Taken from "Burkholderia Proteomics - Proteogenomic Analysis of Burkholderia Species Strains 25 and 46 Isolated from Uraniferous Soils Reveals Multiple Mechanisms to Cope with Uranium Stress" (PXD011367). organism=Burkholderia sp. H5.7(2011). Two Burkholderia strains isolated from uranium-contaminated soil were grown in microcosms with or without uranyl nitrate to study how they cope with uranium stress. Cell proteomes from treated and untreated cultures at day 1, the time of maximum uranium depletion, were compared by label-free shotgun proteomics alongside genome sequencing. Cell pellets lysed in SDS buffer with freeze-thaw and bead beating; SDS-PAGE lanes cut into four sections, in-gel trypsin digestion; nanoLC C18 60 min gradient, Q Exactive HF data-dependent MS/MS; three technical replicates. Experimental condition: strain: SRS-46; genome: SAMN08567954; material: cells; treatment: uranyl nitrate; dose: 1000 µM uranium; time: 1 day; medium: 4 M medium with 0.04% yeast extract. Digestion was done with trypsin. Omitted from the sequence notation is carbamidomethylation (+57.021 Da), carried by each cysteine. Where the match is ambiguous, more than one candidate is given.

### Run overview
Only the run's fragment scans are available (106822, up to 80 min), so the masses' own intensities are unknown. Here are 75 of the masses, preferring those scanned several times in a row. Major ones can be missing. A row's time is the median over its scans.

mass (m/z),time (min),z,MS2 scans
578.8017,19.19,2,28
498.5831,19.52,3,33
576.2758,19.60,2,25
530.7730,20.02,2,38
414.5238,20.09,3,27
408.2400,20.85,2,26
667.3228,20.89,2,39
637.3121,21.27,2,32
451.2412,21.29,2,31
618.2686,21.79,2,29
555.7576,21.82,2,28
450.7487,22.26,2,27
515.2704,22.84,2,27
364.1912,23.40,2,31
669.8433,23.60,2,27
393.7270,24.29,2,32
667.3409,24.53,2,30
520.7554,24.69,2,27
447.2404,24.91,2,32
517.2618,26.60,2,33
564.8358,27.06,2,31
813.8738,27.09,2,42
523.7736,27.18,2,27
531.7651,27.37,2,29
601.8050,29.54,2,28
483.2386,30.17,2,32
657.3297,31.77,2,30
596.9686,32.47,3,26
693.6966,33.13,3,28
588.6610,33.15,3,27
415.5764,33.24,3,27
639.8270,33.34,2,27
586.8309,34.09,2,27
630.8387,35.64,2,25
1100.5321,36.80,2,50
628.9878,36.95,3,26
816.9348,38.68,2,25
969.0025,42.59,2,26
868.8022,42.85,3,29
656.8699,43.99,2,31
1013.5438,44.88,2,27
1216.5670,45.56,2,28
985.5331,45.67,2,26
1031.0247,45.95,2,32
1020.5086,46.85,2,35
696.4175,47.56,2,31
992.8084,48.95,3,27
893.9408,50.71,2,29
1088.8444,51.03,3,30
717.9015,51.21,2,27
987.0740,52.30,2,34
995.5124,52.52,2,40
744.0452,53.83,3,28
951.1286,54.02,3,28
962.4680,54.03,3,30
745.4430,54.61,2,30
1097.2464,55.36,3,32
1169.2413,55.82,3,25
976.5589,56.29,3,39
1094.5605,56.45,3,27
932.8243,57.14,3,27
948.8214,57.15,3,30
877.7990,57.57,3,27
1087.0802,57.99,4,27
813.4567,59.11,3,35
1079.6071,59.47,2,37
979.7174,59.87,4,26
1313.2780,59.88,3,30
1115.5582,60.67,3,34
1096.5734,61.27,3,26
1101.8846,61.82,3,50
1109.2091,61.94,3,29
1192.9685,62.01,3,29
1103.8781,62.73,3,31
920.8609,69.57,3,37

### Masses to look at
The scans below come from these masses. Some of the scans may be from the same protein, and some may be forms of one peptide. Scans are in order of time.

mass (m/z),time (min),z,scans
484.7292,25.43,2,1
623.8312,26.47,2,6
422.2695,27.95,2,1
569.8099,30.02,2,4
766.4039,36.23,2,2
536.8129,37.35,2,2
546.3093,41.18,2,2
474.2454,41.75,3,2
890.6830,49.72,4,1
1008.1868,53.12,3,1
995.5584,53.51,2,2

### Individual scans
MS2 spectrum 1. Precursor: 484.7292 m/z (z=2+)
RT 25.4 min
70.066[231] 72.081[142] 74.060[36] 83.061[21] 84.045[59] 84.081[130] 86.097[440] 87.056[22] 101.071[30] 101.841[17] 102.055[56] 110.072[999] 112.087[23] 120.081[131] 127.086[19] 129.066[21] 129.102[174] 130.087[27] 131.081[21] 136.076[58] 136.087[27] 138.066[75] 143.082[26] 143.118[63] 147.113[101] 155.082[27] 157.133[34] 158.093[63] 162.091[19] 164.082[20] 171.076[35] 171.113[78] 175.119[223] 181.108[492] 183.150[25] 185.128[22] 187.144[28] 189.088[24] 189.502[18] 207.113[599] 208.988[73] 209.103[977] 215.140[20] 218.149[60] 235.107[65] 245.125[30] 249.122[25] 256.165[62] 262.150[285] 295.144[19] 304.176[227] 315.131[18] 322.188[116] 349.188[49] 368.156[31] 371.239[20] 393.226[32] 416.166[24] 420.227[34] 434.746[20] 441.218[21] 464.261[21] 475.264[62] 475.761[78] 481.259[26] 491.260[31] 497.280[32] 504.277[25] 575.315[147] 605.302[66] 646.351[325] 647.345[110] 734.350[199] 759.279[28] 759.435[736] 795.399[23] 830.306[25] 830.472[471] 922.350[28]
Putative IDs: {"SFENAAMAK": 0.90}
Peak identities:
- 84.045: imm. E-H2O
- 84.081: imm. K-NH3
- 87.056: imm. N
- 102.055: imm. E
- 120.081: imm. F
- 129.102: y1-H2O+
- 130.087: y1-NH3+
- 147.113: y1+
- 207.113: a2+
- 218.149: y2+
- 235.107: b2+
- 349.188: y3+
- 420.227: y4+
- 441.218: y8++
- 491.260: y5+
- 605.302: y6+
- 734.350: y7+
Another precursor seems to contribute: HALAAIESR/2 at m/z 484.27, with y1+ 175.119, b2+ 209.103, y2+ 262.150, b3+ 322.188, b4+ 393.226, b5+ 464.261, y4+ 504.277, y5+ 575.315, y6+ 646.351, y7+ 759.435, y8+ 830.472

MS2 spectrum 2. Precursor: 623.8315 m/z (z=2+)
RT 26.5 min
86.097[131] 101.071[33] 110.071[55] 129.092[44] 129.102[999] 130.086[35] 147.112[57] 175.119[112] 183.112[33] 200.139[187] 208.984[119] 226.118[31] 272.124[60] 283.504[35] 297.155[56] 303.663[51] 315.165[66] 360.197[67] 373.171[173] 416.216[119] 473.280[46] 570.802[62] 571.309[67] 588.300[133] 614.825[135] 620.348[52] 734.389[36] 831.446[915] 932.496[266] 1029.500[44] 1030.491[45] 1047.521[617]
Putative IDs: {"AKDTPNFIANR": 0.99}
Peak identities:
- 86.097: imm. L/I
- 175.119: y1+
- 183.112: b2-NH3+
- 200.139: b2+
- 297.155: b3-H2O+
- 315.165: b3+
- 360.197: y3+
- 416.216: b4+
- 473.280: y4+
- 588.300: y10++
- 614.825: p-H2O++
- 620.348: y5+
- 734.389: y6+
- 831.446: y7+
- 932.496: y8+
- 1029.500: y9-H2O+
- 1030.491: y9-NH3+
- 1047.521: y9+

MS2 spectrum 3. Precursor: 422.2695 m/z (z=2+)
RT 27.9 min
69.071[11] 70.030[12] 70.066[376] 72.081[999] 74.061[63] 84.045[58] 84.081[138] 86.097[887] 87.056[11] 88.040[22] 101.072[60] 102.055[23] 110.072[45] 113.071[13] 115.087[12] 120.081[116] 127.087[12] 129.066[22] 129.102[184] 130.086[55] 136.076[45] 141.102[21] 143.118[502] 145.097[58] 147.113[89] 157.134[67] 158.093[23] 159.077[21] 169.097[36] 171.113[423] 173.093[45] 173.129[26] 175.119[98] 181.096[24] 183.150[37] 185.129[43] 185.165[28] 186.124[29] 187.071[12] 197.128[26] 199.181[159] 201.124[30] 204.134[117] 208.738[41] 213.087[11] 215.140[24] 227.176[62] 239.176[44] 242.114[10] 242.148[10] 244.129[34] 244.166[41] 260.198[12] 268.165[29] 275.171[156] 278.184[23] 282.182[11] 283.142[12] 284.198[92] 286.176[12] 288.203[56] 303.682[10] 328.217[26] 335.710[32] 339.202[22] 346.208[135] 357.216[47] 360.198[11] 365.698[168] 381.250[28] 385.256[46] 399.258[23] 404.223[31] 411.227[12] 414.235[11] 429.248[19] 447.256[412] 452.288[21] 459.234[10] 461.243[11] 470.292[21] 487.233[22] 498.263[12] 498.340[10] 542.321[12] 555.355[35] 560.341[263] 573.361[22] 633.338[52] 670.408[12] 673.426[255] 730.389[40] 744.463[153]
Putative IDs: {"VALITAAGK": 0.99}
Peak identities:
- 72.081: imm. V
- 74.061: imm. T
- 84.081: imm. K-NH3
- 86.097: imm. L/I
- 101.072: AG-CO internal
- 129.066: AG internal
- 129.102: y1-H2O+
- 130.086: y1-NH3+
- 143.118: a2+
- 145.097: TA-CO internal
- 147.113: y1+
- 157.134: AL-CO internal
- 171.113: b2+
- 173.093: TA internal
- 185.129: AL internal
- 186.124: y2-H2O+
- 197.128: IT-H2O internal
- 199.181: LI-CO internal
- 204.134: y2+
- 215.140: IT internal
- 227.176: LI internal
- 244.129: TAA internal
- 268.165: ITA-H2O internal
- 275.171: y3+
- 284.198: b3+
- 286.176: ITA internal
- 346.208: y4+
- 357.216: ITAA internal
- 399.258: ALIT internal
- 429.248: y5-H2O+
- 447.256: y5+
- 560.341: y6+
- 673.426: y7+
- 744.463: y8+

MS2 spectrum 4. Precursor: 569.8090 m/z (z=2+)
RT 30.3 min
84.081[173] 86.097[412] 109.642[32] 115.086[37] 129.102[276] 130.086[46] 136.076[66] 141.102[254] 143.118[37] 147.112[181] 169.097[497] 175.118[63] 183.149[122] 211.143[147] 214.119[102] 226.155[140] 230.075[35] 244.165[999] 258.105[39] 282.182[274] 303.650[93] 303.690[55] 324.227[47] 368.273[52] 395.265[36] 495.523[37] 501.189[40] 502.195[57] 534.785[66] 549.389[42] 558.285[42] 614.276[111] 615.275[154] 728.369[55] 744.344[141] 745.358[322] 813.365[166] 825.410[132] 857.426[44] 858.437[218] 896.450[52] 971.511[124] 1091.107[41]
Putative IDs: {"APLLGEAGADPK": 0.99}
Peak identities:
- 84.081: imm. K-NH3
- 86.097: imm. L/I
- 129.102: y1-H2O+
- 130.086: y1-NH3+
- 141.102: a2+
- 147.112: y1+
- 169.097: b2+
- 183.149: PL-CO internal
- 211.143: PL internal
- 226.155: y2-H2O+
- 244.165: y2+
- 282.182: b3+
- 324.227: PLL internal
- 395.265: b4+
- 558.285: y6+
- 744.344: y8+
- 857.426: y9+

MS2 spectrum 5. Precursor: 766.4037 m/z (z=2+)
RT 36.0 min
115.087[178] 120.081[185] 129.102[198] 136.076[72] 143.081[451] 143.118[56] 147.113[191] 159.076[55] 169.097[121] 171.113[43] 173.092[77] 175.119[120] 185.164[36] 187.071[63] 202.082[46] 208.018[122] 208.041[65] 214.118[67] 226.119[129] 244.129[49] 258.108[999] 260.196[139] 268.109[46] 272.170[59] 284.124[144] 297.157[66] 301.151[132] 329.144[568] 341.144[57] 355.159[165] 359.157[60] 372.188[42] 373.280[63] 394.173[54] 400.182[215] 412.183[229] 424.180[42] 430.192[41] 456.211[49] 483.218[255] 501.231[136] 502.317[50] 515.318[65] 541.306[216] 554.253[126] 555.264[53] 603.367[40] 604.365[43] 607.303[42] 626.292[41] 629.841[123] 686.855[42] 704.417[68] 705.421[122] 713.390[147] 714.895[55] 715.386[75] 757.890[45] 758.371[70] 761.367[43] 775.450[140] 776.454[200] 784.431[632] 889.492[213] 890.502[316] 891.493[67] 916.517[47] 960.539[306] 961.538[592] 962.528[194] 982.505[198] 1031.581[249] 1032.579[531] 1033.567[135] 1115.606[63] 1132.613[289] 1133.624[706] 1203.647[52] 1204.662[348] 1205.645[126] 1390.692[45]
Putative IDs: {"AADAATAANATTEILK": 0.99}
Peak identities:
- 115.087: a2+
- 129.102: y1-H2O+
- 143.081: b2+
- 147.113: y1+
- 226.119: AAT-H2O internal
- 244.129: AAT internal
- 258.108: b3+
- 260.196: y2+
- 301.151: a4+
- 329.144: b4+
- 359.157: DAAT internal
- 372.188: a5+
- 373.280: y3+
- 400.182: b5+
- 483.218: b6-H2O+
- 501.231: b6+
- 502.317: y4+
- 554.253: b7-H2O+
- 603.367: y5+
- 686.855: y14-NH3++
- 704.417: y6+
- 757.890: p-NH3++
- 775.450: y7+
- 889.492: y8+
- 960.539: y9+
- 1031.581: y10+
- 1115.606: y11-NH3+
- 1132.613: y11+
- 1203.647: y12+

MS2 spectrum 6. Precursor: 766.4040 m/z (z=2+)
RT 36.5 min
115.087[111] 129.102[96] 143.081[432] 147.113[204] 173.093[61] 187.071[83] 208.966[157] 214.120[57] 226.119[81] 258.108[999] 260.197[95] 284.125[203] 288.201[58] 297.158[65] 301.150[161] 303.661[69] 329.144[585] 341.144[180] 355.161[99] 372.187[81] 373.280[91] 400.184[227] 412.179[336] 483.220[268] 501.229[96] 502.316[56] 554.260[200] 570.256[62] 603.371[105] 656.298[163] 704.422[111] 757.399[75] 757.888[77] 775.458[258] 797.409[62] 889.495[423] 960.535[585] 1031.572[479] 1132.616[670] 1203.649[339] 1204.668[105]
Same precursor as scan 5. Recurring here: that scan's y5+, y6+, y7+, y8+, y9+, y10+, y11+ and y12+.
Putative IDs: {"AADAATAANATTEILK": 0.99}
Peak identities:
- 115.087: a2+
- 129.102: y1-H2O+
- 143.081: b2+
- 147.113: y1+
- 173.093: AT internal
- 187.071: AD internal
- 258.108: b3+
- 260.197: y2+
- 301.150: a4+
- 329.144: b4+
- 372.187: a5+
- 373.280: y3+
- 400.184: b5+
- 483.220: b6-H2O+
- 501.229: b6+
- 502.316: y4+
- 554.260: b7-H2O+
- 603.371: y5+
- 704.422: y6+
- 757.399: p-H2O++
- 757.888: p-NH3++
- 775.458: y7+
- 889.495: y8+
- 960.535: y9+
- 1031.572: y10+
- 1132.616: y11+
- 1203.649: y12+

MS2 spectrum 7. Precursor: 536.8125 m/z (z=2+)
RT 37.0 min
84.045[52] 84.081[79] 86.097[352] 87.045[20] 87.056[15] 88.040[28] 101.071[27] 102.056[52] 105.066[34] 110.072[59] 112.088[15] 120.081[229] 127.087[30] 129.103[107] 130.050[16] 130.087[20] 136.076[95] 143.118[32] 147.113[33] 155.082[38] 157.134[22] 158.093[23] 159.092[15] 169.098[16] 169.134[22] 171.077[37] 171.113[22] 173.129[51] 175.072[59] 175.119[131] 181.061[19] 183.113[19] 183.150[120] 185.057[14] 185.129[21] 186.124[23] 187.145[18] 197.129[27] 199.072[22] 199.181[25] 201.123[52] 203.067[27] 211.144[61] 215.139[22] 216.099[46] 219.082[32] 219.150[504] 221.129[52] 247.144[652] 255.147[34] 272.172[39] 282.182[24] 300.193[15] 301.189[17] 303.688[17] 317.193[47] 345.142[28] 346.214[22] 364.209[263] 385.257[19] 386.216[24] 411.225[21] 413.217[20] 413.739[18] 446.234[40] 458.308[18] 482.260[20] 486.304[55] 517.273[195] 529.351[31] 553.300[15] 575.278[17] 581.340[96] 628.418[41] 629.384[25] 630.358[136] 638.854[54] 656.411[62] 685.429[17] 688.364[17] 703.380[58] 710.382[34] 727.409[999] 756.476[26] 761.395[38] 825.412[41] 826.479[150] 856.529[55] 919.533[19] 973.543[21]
Putative IDs: {"VFVPLAEAAR": 0.99}
Peak identities:
- 84.045: imm. E-H2O
- 86.097: imm. L/I
- 102.056: imm. E
- 112.088: imm. R-NH3
- 120.081: imm. F
- 157.134: LA-CO internal
- 158.093: y1-NH3+
- 169.134: VP-CO internal
- 175.119: y1+
- 183.150: PL-CO internal
- 185.129: LA internal
- 197.129: VP internal
- 211.144: PL internal
- 219.150: a2+
- 247.144: b2+
- 282.182: PLA internal
- 317.193: y3+
- 346.214: b3+
- 364.209: y7++
- 411.225: PLAE internal
- 413.739: y8++
- 446.234: y4+
- 482.260: PLAEA internal
- 517.273: y5+
- 553.300: PLAEAA internal
- 630.358: y6+
- 710.382: y7-NH3+
- 727.409: y7+
- 826.479: y8+
- 973.543: y9+

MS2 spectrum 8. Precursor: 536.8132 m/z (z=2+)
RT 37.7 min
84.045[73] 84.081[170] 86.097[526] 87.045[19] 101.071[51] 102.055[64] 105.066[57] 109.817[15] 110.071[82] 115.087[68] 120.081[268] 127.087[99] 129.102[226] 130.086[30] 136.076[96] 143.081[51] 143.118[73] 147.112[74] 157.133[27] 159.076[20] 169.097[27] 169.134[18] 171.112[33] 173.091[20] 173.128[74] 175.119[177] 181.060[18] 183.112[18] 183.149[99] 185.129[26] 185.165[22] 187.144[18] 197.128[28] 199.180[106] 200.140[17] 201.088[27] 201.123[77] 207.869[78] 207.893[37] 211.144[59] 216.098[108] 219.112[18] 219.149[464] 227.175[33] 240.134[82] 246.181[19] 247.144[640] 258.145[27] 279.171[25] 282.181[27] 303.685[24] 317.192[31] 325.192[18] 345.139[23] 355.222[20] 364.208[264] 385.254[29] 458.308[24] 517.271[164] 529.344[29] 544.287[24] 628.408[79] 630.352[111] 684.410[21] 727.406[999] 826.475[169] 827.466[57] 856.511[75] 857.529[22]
The same precursor as scan 7. Shared peaks include that scan's b2+, y1+, y3+, y5+, y6+, y7+, y7++ and y8+.
Putative IDs: {"VFVPLAEAAR": 0.99}
Peak identities:
- 84.045: imm. E-H2O
- 86.097: imm. L/I
- 102.055: imm. E
- 115.087: AA-CO internal
- 120.081: imm. F
- 143.081: AA internal
- 157.133: LA-CO internal
- 169.134: VP-CO internal
- 173.091: AE-CO internal
- 175.119: y1+
- 183.149: PL-CO internal
- 185.129: LA internal
- 197.128: VP internal
- 201.088: AE internal
- 211.144: PL internal
- 219.149: a2+
- 247.144: b2+
- 282.181: PLA internal
- 317.192: y3+
- 364.208: y7++
- 517.271: y5+
- 630.352: y6+
- 727.406: y7+
- 826.475: y8+
- 827.466: b8+

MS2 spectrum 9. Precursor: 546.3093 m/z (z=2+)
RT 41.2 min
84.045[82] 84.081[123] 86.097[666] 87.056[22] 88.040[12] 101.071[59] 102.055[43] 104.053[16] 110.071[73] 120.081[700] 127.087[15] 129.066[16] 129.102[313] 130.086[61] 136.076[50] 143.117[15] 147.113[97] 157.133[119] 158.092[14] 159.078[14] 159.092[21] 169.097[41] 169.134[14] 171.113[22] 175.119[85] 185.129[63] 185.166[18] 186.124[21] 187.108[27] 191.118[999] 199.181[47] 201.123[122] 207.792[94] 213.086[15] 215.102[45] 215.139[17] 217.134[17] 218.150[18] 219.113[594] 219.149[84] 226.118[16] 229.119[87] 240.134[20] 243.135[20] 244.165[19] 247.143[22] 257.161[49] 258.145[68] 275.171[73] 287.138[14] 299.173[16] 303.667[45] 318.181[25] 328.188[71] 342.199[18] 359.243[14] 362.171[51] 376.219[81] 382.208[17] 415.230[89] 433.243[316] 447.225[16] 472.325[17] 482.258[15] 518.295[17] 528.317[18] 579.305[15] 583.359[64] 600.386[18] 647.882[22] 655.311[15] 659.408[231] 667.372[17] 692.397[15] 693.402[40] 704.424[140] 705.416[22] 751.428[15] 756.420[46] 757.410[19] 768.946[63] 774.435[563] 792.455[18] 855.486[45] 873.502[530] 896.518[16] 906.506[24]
Putative IDs: {"AFVDLLGTQK": 0.99}
Peak identities:
- 84.045: imm. Q-NH3
- 84.081: imm. K-NH3
- 86.097: imm. L/I
- 88.040: imm. D
- 101.071: imm. Q
- 120.081: imm. F
- 129.102: y1-H2O+
- 130.086: y1-NH3+
- 143.117: LG-CO internal
- 147.113: y1+
- 159.078: GT internal
- 171.113: LG internal
- 187.108: VD-CO internal
- 191.118: a2+
- 201.123: DL-CO internal
- 215.102: VD internal
- 219.113: b2+
- 219.149: FV-CO internal
- 229.119: DL internal
- 247.143: FV internal
- 257.161: y2-H2O+
- 258.145: y2-NH3+
- 275.171: y2+
- 318.181: b3+
- 328.188: VDL internal
- 342.199: DLL internal
- 362.171: FVD internal
- 376.219: y3+
- 415.230: y4-H2O+
- 433.243: y4+
- 528.317: y5-H2O+
- 659.408: y6+
- 756.420: y7-H2O+
- 757.410: y7-NH3+
- 774.435: y7+
- 855.486: y8-H2O+
- 873.502: y8+

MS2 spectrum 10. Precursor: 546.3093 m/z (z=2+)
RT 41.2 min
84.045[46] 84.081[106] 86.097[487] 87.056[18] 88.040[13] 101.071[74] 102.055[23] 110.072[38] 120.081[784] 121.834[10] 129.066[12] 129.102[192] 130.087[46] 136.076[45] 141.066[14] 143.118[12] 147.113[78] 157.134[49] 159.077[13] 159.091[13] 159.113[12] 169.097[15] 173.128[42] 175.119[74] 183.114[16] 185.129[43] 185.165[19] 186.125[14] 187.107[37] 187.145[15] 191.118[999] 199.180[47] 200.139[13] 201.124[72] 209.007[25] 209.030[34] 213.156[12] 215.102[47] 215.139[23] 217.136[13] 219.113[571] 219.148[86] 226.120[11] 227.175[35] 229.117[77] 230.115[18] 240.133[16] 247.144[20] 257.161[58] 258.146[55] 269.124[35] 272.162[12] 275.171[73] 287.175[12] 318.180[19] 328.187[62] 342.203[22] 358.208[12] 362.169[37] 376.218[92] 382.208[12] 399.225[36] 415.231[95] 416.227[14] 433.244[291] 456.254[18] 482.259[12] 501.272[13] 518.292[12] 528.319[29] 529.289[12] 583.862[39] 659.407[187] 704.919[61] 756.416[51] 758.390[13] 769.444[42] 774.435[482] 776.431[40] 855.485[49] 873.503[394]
The same precursor as scan 9 and at about the same time. Shared peaks include that scan's b3+, y1+, y2+, y3+, y4+, y6+, y7+ and y8+.
Putative IDs: {"AFVDLLGTQK": 0.99}
Peak identities:
- 84.045: imm. Q-NH3
- 84.081: imm. K-NH3
- 86.097: imm. L/I
- 88.040: imm. D
- 101.071: imm. Q
- 120.081: imm. F
- 129.102: y1-H2O+
- 130.087: y1-NH3+
- 141.066: GT-H2O internal
- 147.113: y1+
- 159.077: GT internal
- 187.107: VD-CO internal
- 191.118: a2+
- 199.180: LL-CO internal
- 201.124: DL-CO internal
- 215.102: VD internal
- 219.113: b2+
- 219.148: FV-CO internal
- 227.175: LL internal
- 229.117: DL internal
- 230.115: TQ internal
- 247.144: FV internal
- 257.161: y2-H2O+
- 258.146: y2-NH3+
- 272.162: LGT internal
- 275.171: y2+
- 318.180: b3+
- 328.187: VDL internal
- 342.203: DLL internal
- 358.208: y3-H2O+
- 362.169: FVD internal
- 376.218: y3+
- 399.225: DLLG internal
- 415.231: y4-H2O+
- 433.244: y4+
- 659.407: y6+
- 774.435: y7+
- 855.485: y8-H2O+
- 873.503: y8+

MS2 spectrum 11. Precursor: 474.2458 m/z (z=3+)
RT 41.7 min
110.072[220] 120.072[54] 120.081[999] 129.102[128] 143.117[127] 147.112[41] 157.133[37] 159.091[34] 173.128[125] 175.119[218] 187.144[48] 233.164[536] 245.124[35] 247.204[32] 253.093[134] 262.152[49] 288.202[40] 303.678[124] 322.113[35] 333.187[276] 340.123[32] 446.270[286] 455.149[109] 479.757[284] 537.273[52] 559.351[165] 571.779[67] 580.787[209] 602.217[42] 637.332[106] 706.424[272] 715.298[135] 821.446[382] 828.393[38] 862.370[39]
Putative IDs: {"FISDHDFLIASR": 0.99}
Peak identities:
- 110.072: imm. H
- 120.081: imm. F
- 175.119: y1+
- 233.164: a2+
- 245.124: y2-NH3+
- 253.093: DH internal
- 262.152: y2+
- 322.113: SDH-H2O internal
- 333.187: y3+
- 340.123: SDH internal
- 446.270: y4+
- 455.149: SDHD internal
- 479.757: y8++
- 537.273: y9++
- 559.351: y5+
- 571.779: y10-H2O++
- 580.787: y10++
- 637.332: y11++
- 706.424: y6+
- 715.298: b6+
- 821.446: y7+
- 862.370: b7+

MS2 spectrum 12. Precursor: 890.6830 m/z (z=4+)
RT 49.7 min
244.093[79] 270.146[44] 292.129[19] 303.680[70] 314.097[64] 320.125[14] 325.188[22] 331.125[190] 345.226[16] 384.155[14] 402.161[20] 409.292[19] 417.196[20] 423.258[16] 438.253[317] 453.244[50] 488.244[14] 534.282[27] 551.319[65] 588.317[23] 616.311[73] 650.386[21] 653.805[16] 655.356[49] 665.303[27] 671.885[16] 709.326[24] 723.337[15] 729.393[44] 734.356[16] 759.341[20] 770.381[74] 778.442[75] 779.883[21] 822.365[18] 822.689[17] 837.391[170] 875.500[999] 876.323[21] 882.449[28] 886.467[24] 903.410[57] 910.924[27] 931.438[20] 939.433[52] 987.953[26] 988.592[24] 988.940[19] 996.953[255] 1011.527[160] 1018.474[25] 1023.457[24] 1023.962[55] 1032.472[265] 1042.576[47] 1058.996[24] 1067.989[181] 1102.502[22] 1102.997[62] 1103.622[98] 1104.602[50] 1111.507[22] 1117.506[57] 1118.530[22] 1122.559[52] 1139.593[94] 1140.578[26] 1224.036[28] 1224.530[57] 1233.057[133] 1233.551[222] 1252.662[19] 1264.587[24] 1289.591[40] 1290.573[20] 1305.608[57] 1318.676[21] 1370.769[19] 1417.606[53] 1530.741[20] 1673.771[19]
Putative IDs: none found

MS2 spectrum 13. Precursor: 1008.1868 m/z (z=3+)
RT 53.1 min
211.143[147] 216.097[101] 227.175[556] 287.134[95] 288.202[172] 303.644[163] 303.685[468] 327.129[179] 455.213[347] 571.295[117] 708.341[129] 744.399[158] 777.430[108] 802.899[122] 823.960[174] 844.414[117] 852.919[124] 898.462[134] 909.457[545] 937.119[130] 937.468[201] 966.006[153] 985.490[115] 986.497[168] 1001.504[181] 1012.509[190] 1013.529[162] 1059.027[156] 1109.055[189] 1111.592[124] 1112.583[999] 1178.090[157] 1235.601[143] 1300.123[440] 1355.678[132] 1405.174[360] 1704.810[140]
Putative IDs: unassigned

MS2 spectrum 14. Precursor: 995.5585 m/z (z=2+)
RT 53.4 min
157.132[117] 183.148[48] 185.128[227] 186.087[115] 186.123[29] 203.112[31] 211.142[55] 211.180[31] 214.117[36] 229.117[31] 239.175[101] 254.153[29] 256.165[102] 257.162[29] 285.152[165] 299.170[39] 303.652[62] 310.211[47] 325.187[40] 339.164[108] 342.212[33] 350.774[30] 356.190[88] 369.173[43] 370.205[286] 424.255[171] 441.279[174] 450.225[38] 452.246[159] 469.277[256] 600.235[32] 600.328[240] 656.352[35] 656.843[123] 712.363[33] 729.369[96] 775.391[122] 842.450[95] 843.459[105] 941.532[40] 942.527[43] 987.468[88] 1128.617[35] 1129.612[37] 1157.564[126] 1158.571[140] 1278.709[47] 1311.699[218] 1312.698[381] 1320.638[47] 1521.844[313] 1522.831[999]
Putative IDs: {"ALANVPLPSWVLEGPVAEK": 0.99}
Peak identities:
- 157.132: a2+
- 185.128: b2+
- 256.165: b3+
- 299.170: LAN internal
- 310.211: VPL internal
- 325.187: GPVA internal
- 342.212: a4+
- 370.205: b4+
- 424.255: NVPL internal
- 441.279: a5+
- 452.246: b5-NH3+
- 469.277: b5+
- 600.328: y6+
- 656.352: y12++
- 712.363: y7-NH3+
- 729.369: y7+
- 842.450: y8+
- 941.532: y9+
- 1311.699: y12+
- 1521.844: y14+

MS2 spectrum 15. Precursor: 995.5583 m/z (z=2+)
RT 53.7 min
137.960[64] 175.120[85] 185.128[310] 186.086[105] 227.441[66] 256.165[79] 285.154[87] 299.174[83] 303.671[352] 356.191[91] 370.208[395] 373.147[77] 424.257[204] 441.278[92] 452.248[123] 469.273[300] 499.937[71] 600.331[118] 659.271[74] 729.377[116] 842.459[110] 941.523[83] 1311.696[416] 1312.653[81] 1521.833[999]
Same precursor as scan 14 and at about the same time. The peaks in common include that scan's b4+, b5+, y6+, y7+, y8+, y9+, y12+ and y14+.
Putative IDs: {"ALANVPLPSWVLEGPVAEK": 0.99}
Peak identities:
- 185.128: b2+
- 186.086: AN internal
- 256.165: b3+
- 285.154: ANV internal
- 299.174: LAN internal
- 370.208: b4+
- 424.257: NVPL internal
- 452.248: b5-NH3+
- 469.273: b5+
- 600.331: y6+
- 729.377: y7+
- 842.459: y8+
- 941.523: y9+
- 1311.696: y12+
- 1521.833: y14+

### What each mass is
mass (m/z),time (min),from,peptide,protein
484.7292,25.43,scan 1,SFENAAMAK,3-hydroxyacyl-CoA dehydrogenase (A0A1R1JDJ8)
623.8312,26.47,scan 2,AKDTPNFIANR,3-hydroxyacyl-CoA dehydrogenase (A0A1R1JDJ8)
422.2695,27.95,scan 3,VALITAAGK,SDR family oxidoreductase (A0A8I1DMP8)
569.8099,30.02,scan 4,APLLGEAGADPK,3-hydroxyacyl-CoA dehydrogenase (A0A1R1JDJ8)
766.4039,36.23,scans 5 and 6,AADAATAANATTEILK,3-hydroxyacyl-CoA dehydrogenase (A0A1R1JDJ8)
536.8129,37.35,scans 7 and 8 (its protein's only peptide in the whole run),VFVPLAEAAR,Biopolymer transport protein ExbB (A0AAQ0FAU4) (rests on one peptide)
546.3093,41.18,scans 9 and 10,AFVDLLGTQK,3-hydroxyacyl-CoA dehydrogenase (A0A1R1JDJ8)
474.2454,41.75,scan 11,FISDHDFLIASR,3-hydroxyacyl-CoA dehydrogenase (A0A1R1JDJ8)
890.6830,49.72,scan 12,not assigned,-
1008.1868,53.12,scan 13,not assigned,-
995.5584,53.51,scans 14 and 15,ALANVPLPSWVLEGPVAEK,a variant or close relative of 3-hydroxyacyl-CoA dehydrogenase (A0A1R1JDJ8)

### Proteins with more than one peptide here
- Scans 1, 2, 4, 5, 6, 9, 10, 11, 14 and 15: 7 peptides of 3-hydroxyacyl-CoA dehydrogenase (BW685_11265, A0A1R1JDJ8, Burkholderia ubonensis) or of its close relatives.